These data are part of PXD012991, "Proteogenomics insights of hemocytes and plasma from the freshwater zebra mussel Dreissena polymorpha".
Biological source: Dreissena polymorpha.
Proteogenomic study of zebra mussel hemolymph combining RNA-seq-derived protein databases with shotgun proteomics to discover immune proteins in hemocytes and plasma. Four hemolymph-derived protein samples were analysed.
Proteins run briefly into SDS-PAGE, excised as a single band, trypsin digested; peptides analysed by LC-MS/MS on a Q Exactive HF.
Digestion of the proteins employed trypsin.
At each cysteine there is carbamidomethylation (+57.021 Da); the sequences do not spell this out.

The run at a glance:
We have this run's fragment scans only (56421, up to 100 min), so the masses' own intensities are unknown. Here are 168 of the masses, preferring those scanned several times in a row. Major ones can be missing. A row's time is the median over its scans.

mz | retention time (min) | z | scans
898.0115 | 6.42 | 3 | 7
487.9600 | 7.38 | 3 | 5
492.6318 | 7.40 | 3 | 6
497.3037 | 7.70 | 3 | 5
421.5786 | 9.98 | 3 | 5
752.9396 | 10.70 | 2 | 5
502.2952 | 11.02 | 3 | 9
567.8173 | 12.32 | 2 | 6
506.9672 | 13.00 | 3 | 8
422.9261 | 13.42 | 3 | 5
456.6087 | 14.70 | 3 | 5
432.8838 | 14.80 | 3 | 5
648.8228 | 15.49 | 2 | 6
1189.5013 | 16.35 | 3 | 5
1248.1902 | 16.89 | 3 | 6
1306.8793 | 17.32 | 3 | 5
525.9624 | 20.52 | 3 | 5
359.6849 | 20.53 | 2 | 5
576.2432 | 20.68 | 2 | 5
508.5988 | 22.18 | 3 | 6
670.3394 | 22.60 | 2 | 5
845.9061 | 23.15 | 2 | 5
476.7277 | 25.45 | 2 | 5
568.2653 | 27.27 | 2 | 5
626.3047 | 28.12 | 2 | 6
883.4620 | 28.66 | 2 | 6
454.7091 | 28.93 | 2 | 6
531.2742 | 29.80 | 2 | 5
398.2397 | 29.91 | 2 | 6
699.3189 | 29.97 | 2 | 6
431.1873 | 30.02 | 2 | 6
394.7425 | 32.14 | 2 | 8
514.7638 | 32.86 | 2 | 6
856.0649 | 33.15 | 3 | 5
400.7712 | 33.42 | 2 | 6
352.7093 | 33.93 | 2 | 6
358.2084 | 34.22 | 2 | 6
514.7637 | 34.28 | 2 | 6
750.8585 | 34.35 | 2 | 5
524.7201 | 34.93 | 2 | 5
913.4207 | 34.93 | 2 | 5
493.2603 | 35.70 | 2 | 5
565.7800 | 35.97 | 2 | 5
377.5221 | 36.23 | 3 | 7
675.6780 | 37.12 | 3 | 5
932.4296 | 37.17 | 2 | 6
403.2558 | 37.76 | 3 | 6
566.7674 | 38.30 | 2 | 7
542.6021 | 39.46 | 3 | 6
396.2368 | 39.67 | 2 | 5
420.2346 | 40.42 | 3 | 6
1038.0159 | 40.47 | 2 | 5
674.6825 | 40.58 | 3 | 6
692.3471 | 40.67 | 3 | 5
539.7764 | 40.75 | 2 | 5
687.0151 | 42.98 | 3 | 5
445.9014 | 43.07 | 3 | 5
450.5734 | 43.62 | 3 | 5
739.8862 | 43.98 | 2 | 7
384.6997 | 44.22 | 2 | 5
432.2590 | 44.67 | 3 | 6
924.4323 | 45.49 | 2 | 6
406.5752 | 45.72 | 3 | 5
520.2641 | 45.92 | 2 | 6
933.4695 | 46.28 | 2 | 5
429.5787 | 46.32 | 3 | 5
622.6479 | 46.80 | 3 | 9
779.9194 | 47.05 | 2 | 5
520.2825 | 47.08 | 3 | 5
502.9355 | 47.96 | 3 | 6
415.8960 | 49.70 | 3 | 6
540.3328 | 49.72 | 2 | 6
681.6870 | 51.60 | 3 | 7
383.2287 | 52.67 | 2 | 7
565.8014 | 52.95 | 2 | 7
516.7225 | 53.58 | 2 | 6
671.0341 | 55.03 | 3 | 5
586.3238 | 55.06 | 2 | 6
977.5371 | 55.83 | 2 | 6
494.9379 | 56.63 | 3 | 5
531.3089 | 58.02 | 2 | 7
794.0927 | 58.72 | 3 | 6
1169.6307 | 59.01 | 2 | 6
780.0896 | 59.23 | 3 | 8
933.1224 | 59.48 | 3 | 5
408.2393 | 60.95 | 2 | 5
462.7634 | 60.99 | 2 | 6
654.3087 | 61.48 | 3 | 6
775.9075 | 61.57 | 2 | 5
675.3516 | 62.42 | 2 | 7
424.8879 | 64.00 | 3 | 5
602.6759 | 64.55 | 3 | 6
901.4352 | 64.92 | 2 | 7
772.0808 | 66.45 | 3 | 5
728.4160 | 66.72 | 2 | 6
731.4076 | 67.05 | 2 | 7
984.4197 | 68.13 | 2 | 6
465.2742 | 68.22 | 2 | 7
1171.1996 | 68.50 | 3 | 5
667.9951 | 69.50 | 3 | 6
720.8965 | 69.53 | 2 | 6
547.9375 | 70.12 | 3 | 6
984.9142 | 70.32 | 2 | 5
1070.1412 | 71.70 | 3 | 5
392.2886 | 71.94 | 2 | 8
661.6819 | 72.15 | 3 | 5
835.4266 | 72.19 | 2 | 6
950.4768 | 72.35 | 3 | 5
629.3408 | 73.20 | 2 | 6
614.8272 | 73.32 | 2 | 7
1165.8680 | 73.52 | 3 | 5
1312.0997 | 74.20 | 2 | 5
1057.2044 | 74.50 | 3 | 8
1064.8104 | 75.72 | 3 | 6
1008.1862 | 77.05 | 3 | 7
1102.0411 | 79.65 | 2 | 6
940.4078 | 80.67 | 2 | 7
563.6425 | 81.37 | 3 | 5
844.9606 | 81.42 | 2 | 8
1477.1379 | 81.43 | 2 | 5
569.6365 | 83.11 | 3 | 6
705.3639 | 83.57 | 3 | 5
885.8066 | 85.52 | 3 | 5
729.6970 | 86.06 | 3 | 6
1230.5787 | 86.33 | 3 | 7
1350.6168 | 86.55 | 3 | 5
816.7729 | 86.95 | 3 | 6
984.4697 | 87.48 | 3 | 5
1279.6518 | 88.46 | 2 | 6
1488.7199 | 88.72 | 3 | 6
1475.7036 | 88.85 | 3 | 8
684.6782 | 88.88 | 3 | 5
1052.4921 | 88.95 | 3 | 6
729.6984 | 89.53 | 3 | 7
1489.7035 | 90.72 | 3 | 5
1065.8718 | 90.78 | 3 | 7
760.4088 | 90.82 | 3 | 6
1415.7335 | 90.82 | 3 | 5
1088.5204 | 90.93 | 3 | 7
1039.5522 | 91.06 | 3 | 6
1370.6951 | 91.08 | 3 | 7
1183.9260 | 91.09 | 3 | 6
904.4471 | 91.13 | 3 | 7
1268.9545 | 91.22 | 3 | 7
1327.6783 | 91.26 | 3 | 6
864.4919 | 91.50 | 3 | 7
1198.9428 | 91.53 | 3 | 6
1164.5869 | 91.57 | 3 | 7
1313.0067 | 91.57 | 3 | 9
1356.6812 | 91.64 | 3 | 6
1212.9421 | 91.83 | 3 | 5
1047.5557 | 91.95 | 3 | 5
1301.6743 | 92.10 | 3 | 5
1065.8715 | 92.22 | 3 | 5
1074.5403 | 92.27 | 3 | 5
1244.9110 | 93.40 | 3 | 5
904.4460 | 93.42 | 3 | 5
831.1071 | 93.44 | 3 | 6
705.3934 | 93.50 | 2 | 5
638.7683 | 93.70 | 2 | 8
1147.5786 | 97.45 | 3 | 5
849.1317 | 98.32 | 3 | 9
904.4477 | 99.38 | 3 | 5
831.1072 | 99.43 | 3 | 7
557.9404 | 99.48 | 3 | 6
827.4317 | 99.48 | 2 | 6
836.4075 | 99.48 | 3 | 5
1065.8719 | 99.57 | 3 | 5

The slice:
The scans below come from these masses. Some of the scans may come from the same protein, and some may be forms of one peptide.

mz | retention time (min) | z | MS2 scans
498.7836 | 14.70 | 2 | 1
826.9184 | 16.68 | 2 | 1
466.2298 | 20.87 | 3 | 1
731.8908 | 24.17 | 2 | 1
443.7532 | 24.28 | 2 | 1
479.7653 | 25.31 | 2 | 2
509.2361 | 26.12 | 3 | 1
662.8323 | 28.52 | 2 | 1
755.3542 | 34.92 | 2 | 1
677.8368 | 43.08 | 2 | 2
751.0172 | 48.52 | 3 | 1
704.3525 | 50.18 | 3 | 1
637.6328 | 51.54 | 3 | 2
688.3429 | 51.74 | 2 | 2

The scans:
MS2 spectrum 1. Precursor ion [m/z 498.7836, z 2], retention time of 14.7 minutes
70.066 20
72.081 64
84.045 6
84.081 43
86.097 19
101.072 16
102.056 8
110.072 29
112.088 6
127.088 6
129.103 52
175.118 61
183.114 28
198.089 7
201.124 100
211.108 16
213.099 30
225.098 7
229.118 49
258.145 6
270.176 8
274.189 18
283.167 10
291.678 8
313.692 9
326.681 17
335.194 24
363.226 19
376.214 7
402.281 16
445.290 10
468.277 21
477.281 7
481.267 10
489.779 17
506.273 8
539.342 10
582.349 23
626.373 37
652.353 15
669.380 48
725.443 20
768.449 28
Peak annotations: 72.081 = V immonium; 84.045 = E-H2O immonium; 102.056 = a1; 110.072 = H immonium; 112.088 = R-NH3 immonium; 175.118 = y1; 201.124 = a2; 211.108 = b2-H2O; 225.098 = internal SH; 229.118 = b2; 274.189 = y2; 283.167 = y4-NH3²⁺; 291.678 = y4²⁺; 326.681 = y5-NH3²⁺; 335.194 = y5²⁺; 376.214 = y6-NH3²⁺; 445.290 = y3; 489.779 = p-H2O²⁺; 582.349 = y4; 652.353 = y5-NH3; 669.380 = y5; 768.449 = y6
Peptide call: EVVSHK(carb)VR
P(correct): 0.85
Source protein: Prohibitin (DPMN_007351, A0A9D4RVY5)

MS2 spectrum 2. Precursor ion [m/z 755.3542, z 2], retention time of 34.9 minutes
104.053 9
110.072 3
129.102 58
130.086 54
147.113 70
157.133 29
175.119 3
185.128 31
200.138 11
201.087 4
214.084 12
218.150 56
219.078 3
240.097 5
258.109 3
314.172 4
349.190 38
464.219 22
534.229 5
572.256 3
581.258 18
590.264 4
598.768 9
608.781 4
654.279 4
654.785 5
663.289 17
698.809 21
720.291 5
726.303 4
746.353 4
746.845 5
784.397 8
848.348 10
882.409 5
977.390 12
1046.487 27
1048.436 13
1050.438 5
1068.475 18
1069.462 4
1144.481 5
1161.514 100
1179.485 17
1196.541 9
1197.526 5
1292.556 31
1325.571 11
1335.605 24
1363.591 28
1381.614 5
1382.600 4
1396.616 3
Peak annotations: 104.053 = M immonium; 129.102 = y1-H2O; 130.086 = y1-NH3; 147.113 = y1; 157.133 = a2; 185.128 = b2; 200.138 = y2-H2O; 201.087 = internal AE; 218.150 = y2; 240.097 = internal EQ-H2O; 258.109 = internal EQ; 314.172 = b3; 349.190 = y3; 464.219 = y4; 534.229 = internal RFDD; 572.256 = b10-H2O²⁺; 581.258 = b10²⁺; 590.264 = y10-NH3²⁺; 598.768 = y10²⁺; 654.279 = y11-H2O²⁺; 654.785 = y11-NH3²⁺; 663.289 = y11²⁺; 698.809 = y12²⁺; 726.303 = y6; 746.353 = p-H2O²⁺; 746.845 = p-NH3²⁺; 784.397 = b7; 882.409 = y7; 1046.487 = b9; 1068.475 = y9; 1144.481 = b10-NH3; 1161.514 = b10; 1196.541 = y10; 1292.556 = b11; 1325.571 = y11; 1335.605 = a12; 1363.591 = b12; 1396.616 = y12
Peptide call: LAEQGERFDDMAK
P(correct): 0.99
Source protein: 14-3-3 domain-containing protein (DPMN_189858, A0A9D4IB75)

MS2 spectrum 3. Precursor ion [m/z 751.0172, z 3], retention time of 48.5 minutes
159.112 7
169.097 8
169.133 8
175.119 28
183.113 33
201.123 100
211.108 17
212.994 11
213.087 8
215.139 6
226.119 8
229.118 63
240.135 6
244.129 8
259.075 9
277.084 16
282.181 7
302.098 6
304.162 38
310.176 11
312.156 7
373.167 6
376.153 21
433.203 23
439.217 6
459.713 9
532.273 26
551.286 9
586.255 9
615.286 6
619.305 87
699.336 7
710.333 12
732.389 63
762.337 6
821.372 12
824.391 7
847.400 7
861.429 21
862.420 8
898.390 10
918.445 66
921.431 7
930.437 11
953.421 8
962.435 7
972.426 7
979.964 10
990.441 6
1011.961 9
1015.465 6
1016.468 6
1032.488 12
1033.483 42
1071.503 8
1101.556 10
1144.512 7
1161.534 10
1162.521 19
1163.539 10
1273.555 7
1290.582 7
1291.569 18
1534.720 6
Peak annotations: 175.119 = y1; 201.123 = a2; 211.108 = b2-H2O; 229.118 = b2; 244.129 = internal DK; 259.075 = internal EM(ox)-H2O; 277.084 = internal EM(ox); 302.098 = internal EN(deam)G; 304.162 = y2; 310.176 = b3-H2O; 376.153 = internal VEM(ox); 433.203 = y3; 439.217 = b4-H2O; 532.273 = y4; 586.255 = b5-H2O; 619.305 = y5; 699.336 = b6-H2O; 710.333 = y12²⁺; 732.389 = y6; 824.391 = y14²⁺; 861.429 = y7; 918.445 = y8; 953.421 = y16-H2O²⁺; 962.435 = y16²⁺; 979.964 = y17-CH4SO²⁺; 1011.961 = y17²⁺; 1015.465 = y9-H2O; 1016.468 = y9-H2O isotope; 1033.483 = y9; 1071.503 = b9-H2O; 1144.512 = y10-H2O; 1162.521 = y10; 1273.555 = y11-H2O; 1291.569 = y11
Peptide call: EVVEM(ox)LDKEEN(deam)GELSVEER
P(correct): 0.98
Source protein: 14-3-3 domain-containing protein (DPMN_189858, A0A9D4IB75)

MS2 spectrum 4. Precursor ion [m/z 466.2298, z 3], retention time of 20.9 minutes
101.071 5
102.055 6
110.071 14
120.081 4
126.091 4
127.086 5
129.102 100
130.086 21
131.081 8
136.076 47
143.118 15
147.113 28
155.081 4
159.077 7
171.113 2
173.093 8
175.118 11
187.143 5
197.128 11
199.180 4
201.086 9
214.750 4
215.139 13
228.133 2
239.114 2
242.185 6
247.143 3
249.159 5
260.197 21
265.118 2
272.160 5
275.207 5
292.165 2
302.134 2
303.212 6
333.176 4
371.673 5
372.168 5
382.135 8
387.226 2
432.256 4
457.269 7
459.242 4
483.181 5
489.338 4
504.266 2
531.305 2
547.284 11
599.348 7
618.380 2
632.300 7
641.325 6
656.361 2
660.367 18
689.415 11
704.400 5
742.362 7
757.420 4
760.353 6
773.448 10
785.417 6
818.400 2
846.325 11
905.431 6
Peak annotations: 102.055 = E immonium; 110.071 = H immonium; 129.102 = y1-H2O; 130.086 = y1-NH3; 136.076 = Y immonium; 147.113 = y1; 242.185 = y2-H2O; 260.197 = y2; 292.165 = b2; 382.135 = internal HED; 483.181 = internal THED; 504.266 = y4; 641.325 = y5; 905.431 = y7
Peptide call: YKAEYTHEDLK
P(correct): 0.99
Source protein: 14-3-3 domain-containing protein (DPMN_189858, A0A9D4IB75)

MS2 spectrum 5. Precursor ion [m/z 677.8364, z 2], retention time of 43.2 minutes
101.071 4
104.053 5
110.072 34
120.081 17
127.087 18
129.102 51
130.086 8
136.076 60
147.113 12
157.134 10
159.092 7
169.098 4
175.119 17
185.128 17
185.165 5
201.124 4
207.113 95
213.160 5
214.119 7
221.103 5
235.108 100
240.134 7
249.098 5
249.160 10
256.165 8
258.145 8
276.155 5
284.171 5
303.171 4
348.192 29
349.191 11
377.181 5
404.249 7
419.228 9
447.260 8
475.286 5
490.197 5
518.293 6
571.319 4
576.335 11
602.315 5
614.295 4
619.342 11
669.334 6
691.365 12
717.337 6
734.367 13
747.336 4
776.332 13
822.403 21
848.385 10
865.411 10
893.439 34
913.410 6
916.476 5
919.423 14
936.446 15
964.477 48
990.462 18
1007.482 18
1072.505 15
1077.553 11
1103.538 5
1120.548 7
Peak annotations: 104.053 = M immonium; 129.102 = y1-H2O; 130.086 = y1-NH3; 136.076 = Y immonium; 147.113 = y1; 157.134 = internal IA-CO; 185.128 = internal IA; 207.113 = a2; 235.108 = b2; 256.165 = internal IAA; 258.145 = y2-H2O; 276.155 = y2; 348.192 = b3; 419.228 = b4; 447.260 = y3; 518.293 = y4; 602.315 = y5-NH3; 619.342 = y5; 717.337 = y6-NH3; 734.367 = y6; 848.385 = y7-NH3; 865.411 = y7; 919.423 = y8-NH3; 936.446 = y8; 990.462 = y9-NH3; 1007.482 = y9; 1103.538 = y10-NH3
Peptide call: AYIAAMDTAK(carb)EK
P(correct): 0.80
Source protein: 14-3-3 domain-containing protein (DPMN_189858, A0A9D4IB75), if the peptide is right

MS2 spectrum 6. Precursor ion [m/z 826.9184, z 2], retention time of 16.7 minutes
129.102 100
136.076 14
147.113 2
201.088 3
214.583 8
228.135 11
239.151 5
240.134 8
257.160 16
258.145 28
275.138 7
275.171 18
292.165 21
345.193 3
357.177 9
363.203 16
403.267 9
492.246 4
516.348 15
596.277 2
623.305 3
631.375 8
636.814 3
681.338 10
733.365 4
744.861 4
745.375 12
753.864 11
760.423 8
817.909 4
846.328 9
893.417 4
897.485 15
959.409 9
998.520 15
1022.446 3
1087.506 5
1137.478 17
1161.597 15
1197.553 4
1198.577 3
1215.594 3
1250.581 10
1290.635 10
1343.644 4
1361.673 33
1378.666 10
Compared with scan 4, this peptide measures about 256.15 Da heavier. Recurring here: that scan's b2 and y1. Shifted by that mass: that scan's y2 to 516.348 (y4 here), y4 to 760.423 (y6 here), y5 to 897.485 (y7 here), y7 to 1161.597 (y9 here).
Peak annotations: 129.102 = y1-H2O; 136.076 = Y immonium; 147.113 = y1; 201.088 = internal AE; 257.160 = y2-H2O; 258.145 = y2-NH3; 275.138 = b2-NH3; 275.171 = y2; 292.165 = b2; 345.193 = b3-H2O; 363.203 = b3; 403.267 = y3; 492.246 = b4; 516.348 = y4; 631.375 = y5; 636.814 = y10-H2O²⁺; 681.338 = y11²⁺; 744.861 = b12-H2O²⁺; 745.375 = y12²⁺; 753.864 = b12²⁺; 760.423 = y6; 817.909 = p-H2O²⁺; 893.417 = b7; 897.485 = y7; 998.520 = y8; 1022.446 = b8; 1137.478 = b9; 1161.597 = y9; 1250.581 = b10; 1290.635 = y10; 1343.644 = y11-H2O; 1361.673 = y11; 1378.666 = b11
Peptide call: YKAEYTHEDLKQK
P(correct): 0.99
Source protein: 14-3-3 domain-containing protein (DPMN_189858, A0A9D4IB75)

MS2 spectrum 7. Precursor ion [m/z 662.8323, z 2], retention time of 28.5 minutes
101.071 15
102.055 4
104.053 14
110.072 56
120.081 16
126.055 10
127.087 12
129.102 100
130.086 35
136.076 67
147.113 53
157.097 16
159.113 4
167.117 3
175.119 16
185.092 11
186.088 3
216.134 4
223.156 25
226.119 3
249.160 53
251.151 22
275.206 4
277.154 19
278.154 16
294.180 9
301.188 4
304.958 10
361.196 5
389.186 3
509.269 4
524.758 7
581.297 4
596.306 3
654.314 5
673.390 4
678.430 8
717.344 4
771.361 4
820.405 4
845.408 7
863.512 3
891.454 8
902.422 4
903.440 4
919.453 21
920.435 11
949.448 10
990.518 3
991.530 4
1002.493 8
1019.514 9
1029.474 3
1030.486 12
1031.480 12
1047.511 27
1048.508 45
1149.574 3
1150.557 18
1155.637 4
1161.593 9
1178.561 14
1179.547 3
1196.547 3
Peak annotations: 101.071 = Q immonium; 102.055 = E immonium; 104.053 = M immonium; 129.102 = y1-H2O; 130.086 = y1-NH3; 136.076 = Y immonium; 147.113 = y1; 249.160 = a2; 277.154 = b2; 278.154 = y2; 389.186 = y3-NH3; 524.758 = y8²⁺; 581.297 = y9²⁺; 654.314 = p-NH3²⁺; 820.405 = y6; 891.454 = a7; 902.422 = b7-NH3; 919.453 = b7; 949.448 = y7; 1019.514 = a8; 1030.486 = b8-NH3; 1031.480 = y8-NH3; 1047.511 = b8; 1048.508 = y8; 1150.557 = a9; 1161.593 = y9; 1178.561 = b9
Peptide call: YLVEREEQMK
P(correct): 0.99
Source protein: Prohibitin (DPMN_007351, A0A9D4RVY5)

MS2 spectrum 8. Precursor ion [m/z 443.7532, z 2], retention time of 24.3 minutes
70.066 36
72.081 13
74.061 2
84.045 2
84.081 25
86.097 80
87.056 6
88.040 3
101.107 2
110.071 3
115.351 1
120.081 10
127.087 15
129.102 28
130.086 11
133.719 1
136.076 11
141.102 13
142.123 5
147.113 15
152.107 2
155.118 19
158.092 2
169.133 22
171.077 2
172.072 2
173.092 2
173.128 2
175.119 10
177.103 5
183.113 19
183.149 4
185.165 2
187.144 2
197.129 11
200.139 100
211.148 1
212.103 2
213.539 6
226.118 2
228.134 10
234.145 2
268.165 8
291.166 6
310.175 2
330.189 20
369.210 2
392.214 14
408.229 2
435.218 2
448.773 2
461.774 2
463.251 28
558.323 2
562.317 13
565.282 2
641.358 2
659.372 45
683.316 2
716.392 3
Peak annotations: 70.066 = P immonium; 72.081 = V immonium; 74.061 = T immonium; 84.081 = K-NH3 immonium; 86.097 = L/I immonium; 87.056 = a1; 101.107 = K immonium; 129.102 = y1-H2O; 130.086 = y1-NH3; 147.113 = y1; 169.133 = internal PV-CO; 173.092 = internal AT; 197.129 = internal PV; 200.139 = a2; 228.134 = b2; 234.145 = y2; 268.165 = internal PVA; 291.166 = y3; 330.189 = y7²⁺; 369.210 = internal PVAT; 392.214 = y4; 463.251 = y5; 562.317 = y6; 641.358 = y7-H2O; 659.372 = y7
Peptide call: NIPVATGSK
P(correct): 0.99
Source protein: Prohibitin (DPMN_007351, A0A9D4RVY5)

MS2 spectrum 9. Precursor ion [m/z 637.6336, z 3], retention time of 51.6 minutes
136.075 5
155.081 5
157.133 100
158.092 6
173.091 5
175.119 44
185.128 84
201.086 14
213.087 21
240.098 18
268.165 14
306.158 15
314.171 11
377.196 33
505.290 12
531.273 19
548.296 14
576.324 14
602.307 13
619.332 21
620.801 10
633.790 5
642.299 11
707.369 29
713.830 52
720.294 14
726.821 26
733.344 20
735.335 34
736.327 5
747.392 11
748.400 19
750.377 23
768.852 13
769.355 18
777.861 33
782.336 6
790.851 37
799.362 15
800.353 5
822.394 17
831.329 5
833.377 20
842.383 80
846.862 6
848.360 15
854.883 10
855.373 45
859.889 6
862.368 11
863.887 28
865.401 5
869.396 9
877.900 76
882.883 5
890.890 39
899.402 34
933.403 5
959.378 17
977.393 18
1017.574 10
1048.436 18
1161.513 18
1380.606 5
Compared with scan 2, this peptide measures about 401.19 Da heavier. Recurring here: scan 2's b2, b3 and b10. Shifted by that mass, divided by the ion's charge: scan 2's y1 to 548.296 (y4 here), y2 to 619.332 (y5 here), y3 to 750.377 (y6 here), y4 to 865.401 (y7 here), y10²⁺ to 799.362 (y13²⁺ here).
Peak annotations: 157.133 = a2; 158.092 = y1-NH3; 173.091 = internal AE-CO; 175.119 = y1; 185.128 = b2; 201.086 = internal AE; 306.158 = y2; 314.171 = b3; 377.196 = y3; 531.273 = y4-NH3; 548.296 = y4; 602.307 = y5-NH3; 619.332 = y5; 633.790 = y10-NH3²⁺; 642.299 = y10²⁺; 726.821 = y12-NH3²⁺; 733.344 = y6-NH3; 735.335 = y12²⁺; 750.377 = y6; 790.851 = y13-NH3²⁺; 799.362 = y13²⁺; 854.883 = y14-H2O²⁺; 855.373 = y14-NH3²⁺; 859.889 = b15-H2O²⁺; 863.887 = y14²⁺; 865.401 = y7; 890.890 = y15-NH3²⁺; 899.402 = y15²⁺; 1161.513 = b10
Peptide call: LAEQGERFDDMAK(carb)AMR
P(correct): 0.90
Source protein: 14-3-3 domain-containing protein (DPMN_189858, A0A9D4IB75)

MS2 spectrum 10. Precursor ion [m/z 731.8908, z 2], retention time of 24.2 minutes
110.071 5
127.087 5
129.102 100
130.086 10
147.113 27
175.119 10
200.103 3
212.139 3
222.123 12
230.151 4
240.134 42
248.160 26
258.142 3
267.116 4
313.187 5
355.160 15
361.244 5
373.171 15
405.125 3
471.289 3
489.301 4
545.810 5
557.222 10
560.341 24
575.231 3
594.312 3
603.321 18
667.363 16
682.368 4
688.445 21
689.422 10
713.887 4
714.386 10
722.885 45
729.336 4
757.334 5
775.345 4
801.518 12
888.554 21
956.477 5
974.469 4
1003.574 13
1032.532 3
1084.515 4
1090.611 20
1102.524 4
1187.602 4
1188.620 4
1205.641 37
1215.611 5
Peak annotations: 129.102 = y1-H2O; 130.086 = y1-NH3; 147.113 = y1; 200.103 = internal AQ; 230.151 = a2; 240.134 = b2-H2O; 248.160 = y2; 258.142 = b2; 313.187 = internal AQL; 355.160 = b3-H2O; 361.244 = y3; 373.171 = b3; 405.125 = internal DSDS; 471.289 = y4-H2O; 489.301 = y4; 545.810 = y10²⁺; 557.222 = b5-H2O; 560.341 = y5; 575.231 = b5; 594.312 = y11-H2O²⁺; 603.321 = y11²⁺; 667.363 = y12²⁺; 688.445 = y6; 722.885 = p-H2O²⁺; 757.334 = b7-H2O; 775.345 = b7; 801.518 = y7; 888.554 = y8; 956.477 = b9-H2O; 974.469 = b9; 1003.574 = y9; 1084.515 = b10-H2O; 1090.611 = y10; 1102.524 = b10; 1188.620 = y11-NH3; 1205.641 = y11; 1215.611 = b11
Peptide call: EKDSDSLKAQLTK
P(correct): 0.99
Source protein: 14-3-3 domain-containing protein (DPMN_189858, A0A9D4IB75)

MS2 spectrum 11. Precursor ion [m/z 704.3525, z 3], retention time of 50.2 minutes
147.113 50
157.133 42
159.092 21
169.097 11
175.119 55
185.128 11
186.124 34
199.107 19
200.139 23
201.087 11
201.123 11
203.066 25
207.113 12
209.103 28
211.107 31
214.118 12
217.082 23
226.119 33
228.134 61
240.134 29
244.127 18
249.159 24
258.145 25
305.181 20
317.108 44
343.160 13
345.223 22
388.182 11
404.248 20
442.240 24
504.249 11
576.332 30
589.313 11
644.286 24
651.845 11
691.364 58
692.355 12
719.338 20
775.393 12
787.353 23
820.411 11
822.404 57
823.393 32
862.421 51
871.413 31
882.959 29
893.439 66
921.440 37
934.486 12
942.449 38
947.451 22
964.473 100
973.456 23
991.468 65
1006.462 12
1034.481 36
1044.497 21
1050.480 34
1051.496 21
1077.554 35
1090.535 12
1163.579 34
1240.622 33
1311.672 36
Peak annotations: 147.113 = y1; 157.133 = internal IA-CO; 185.128 = internal IA; 200.139 = a2; 201.087 = internal EA; 211.107 = b2-NH3; 217.082 = internal DT; 228.134 = b2; 258.145 = y2-H2O; 343.160 = b3; 404.248 = y3; 576.332 = y5; 691.364 = y6; 820.411 = y15²⁺; 822.404 = y7; 871.413 = b8; 893.439 = y8; 942.449 = y17²⁺; 947.451 = y9-NH3; 964.473 = y9; 1034.481 = b9; 1077.554 = y10; 1240.622 = y11; 1311.672 = y12
Peptide call: VQDEAEKAYIAAMDTAKEK
P(correct): 0.99
Source protein: 14-3-3 domain-containing protein (DPMN_189858, A0A9D4IB75)
Further peaks fit a co-eluting peptide: SDNVESWFHASK (2+, m/z 703.82): 203.066 = b2; 305.181 = y3; 317.108 = b3; 442.240 = y4; 862.421 = y7; 1090.535 = y9

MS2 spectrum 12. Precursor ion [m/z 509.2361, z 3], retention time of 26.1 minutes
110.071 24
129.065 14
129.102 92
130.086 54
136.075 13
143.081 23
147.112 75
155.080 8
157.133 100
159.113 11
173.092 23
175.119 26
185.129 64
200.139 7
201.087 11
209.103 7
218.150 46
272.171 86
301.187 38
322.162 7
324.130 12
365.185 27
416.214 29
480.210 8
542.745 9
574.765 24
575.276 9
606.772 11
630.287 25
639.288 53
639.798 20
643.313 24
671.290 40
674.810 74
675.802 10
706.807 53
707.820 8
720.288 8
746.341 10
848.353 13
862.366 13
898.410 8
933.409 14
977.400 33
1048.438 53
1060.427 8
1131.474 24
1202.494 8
Against scan 2, this peptide measures about 15.99 Da heavier. Recurring here: that scan's b2, y1 and y2. Moved by the same mass, divided by the ion's charge: scan 2's y3 to 365.185, y4 to 480.210, y7 to 898.410, y10²⁺ to 606.772, y11²⁺ to 671.290.
Peak annotations: 129.102 = y1-H2O; 130.086 = y1-NH3; 147.112 = y1; 157.133 = a2; 185.129 = b2; 200.139 = y2-H2O; 218.150 = y2; 301.187 = y3-CH4SO; 365.185 = y3; 416.214 = y4-CH4SO; 480.210 = y4; 542.745 = y9²⁺; 606.772 = y10²⁺; 639.288 = y11-CH4SO²⁺; 671.290 = y11²⁺; 674.810 = y12-CH4SO²⁺; 706.807 = y12²⁺; 898.410 = y7
Peptide call: LAEQGERFDDM(ox)AK
P(correct): 0.99
Source protein: 14-3-3 domain-containing protein (DPMN_189858, A0A9D4IB75)

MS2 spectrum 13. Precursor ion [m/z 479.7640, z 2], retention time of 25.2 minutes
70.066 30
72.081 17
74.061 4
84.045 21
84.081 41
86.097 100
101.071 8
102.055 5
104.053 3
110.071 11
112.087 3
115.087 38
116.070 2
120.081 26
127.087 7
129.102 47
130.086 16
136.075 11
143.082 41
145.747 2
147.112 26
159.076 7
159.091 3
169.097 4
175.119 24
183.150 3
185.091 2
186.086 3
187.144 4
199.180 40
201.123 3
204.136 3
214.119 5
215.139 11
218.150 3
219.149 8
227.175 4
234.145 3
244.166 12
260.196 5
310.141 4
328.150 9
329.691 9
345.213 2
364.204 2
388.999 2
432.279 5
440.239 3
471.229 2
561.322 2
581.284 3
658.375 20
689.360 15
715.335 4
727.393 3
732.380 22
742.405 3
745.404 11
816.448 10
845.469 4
Peak annotations: 70.066 = P immonium; 74.061 = T immonium; 84.045 = E-H2O immonium; 84.081 = K-NH3 immonium; 86.097 = L/I immonium; 102.055 = E immonium; 115.087 = a2; 129.102 = y1-H2O; 130.086 = y1-NH3; 143.082 = b2; 147.112 = y1; 159.076 = internal AS; 185.091 = internal SP; 187.144 = internal TL-CO; 201.123 = y2-NH3; 214.119 = b3; 215.139 = internal TL; 218.150 = y2; 310.141 = internal PET-H2O; 328.150 = internal PET; 329.691 = y6²⁺; 364.204 = y7-H2O²⁺; 432.279 = y4; 561.322 = y5; 658.375 = y6; 727.393 = y7-H2O; 745.404 = y7; 816.448 = y8
Peptide call: AAASPETLAK
P(correct): 0.99
Source protein: Uncharacterized protein (DPMN_140126, A0A9D4G744)

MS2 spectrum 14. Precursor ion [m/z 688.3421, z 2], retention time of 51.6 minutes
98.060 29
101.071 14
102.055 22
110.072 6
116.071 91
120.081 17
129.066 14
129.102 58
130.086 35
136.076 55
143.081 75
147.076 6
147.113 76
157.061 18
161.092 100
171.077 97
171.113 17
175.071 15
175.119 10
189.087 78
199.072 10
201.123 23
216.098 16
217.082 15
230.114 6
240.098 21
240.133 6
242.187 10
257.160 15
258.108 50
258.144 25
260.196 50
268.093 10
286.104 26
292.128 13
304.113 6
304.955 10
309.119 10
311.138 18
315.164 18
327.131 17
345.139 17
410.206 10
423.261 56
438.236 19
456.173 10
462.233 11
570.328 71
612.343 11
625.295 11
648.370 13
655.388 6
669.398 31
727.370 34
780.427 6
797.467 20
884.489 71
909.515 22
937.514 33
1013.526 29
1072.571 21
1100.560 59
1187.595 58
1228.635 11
Peak annotations: 101.071 = Q immonium; 102.055 = E immonium; 120.081 = F immonium; 129.102 = y1-H2O; 130.086 = y1-NH3; 136.076 = Y immonium; 147.076 = internal SS-CO; 147.113 = y1; 157.061 = internal SS-H2O; 161.092 = a2; 171.077 = b2-H2O; 175.071 = internal SS; 189.087 = b2; 199.072 = internal SE-H2O; 216.098 = internal SQ; 217.082 = internal SE; 242.187 = y2-H2O; 258.108 = b3-H2O; 260.196 = y2; 286.104 = internal SSE-H2O; 304.113 = internal SSE; 311.138 = internal FY; 315.164 = internal SQV; 345.139 = b4-H2O; 410.206 = internal VFY; 423.261 = y3; 462.233 = internal SQVF; 570.328 = y4; 669.398 = y5; 780.427 = y6-NH3; 884.489 = y7; 1013.526 = y8; 1100.560 = y9; 1187.595 = y10
Peptide call: STSSESQVFYLK
P(correct): 0.99
Source protein: 14-3-3 domain-containing protein (DPMN_189858, A0A9D4IB75)

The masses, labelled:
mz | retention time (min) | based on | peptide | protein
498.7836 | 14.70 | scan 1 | EVVSHK(carb)VR | Prohibitin (A0A9D4RVY5)
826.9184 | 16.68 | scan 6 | YKAEYTHEDLKQK | 14-3-3 domain-containing protein (A0A9D4IB75)
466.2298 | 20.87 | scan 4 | YKAEYTHEDLK | 14-3-3 domain-containing protein (A0A9D4IB75)
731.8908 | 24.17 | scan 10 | EKDSDSLKAQLTK | 14-3-3 domain-containing protein (A0A9D4IB75)
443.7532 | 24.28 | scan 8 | NIPVATGSK | Prohibitin (A0A9D4RVY5)
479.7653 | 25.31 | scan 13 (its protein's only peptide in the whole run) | AAASPETLAK | Uncharacterized protein (A0A9D4G744) (rests on one peptide)
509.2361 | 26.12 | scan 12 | LAEQGERFDDM(ox)AK | 14-3-3 domain-containing protein (A0A9D4IB75)
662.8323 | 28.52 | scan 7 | YLVEREEQMK | Prohibitin (A0A9D4RVY5)
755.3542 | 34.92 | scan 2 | LAEQGERFDDMAK | 14-3-3 domain-containing protein (A0A9D4IB75)
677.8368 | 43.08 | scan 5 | AYIAAMDTAK(carb)EK (uncertain) | 14-3-3 domain-containing protein (A0A9D4IB75), if the peptide is right
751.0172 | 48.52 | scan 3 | EVVEM(ox)LDKEEN(deam)GELSVEER | 14-3-3 domain-containing protein (A0A9D4IB75)
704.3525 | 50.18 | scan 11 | VQDEAEKAYIAAMDTAKEK | 14-3-3 domain-containing protein (A0A9D4IB75)
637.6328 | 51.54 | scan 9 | LAEQGERFDDMAK(carb)AMR | 14-3-3 domain-containing protein (A0A9D4IB75)
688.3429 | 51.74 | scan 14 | STSSESQVFYLK | 14-3-3 domain-containing protein (A0A9D4IB75)

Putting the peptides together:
- Scans 1, 7 and 8: 3 peptides of Prohibitin (DPMN_007351, A0A9D4RVY5). These scans cover residues 21-29, 90-97 and 144-153 of its 219 residues.
- Scans 2, 3, 4, 6, 9, 10, 11, 12 and 14: 8 peptides of 14-3-3 domain-containing protein (DPMN_189858, A0A9D4IB75). These scans cover residues 13-47, 75-87, 116-127 and 135-166 of its 248 residues. Scan 5 may belong here too.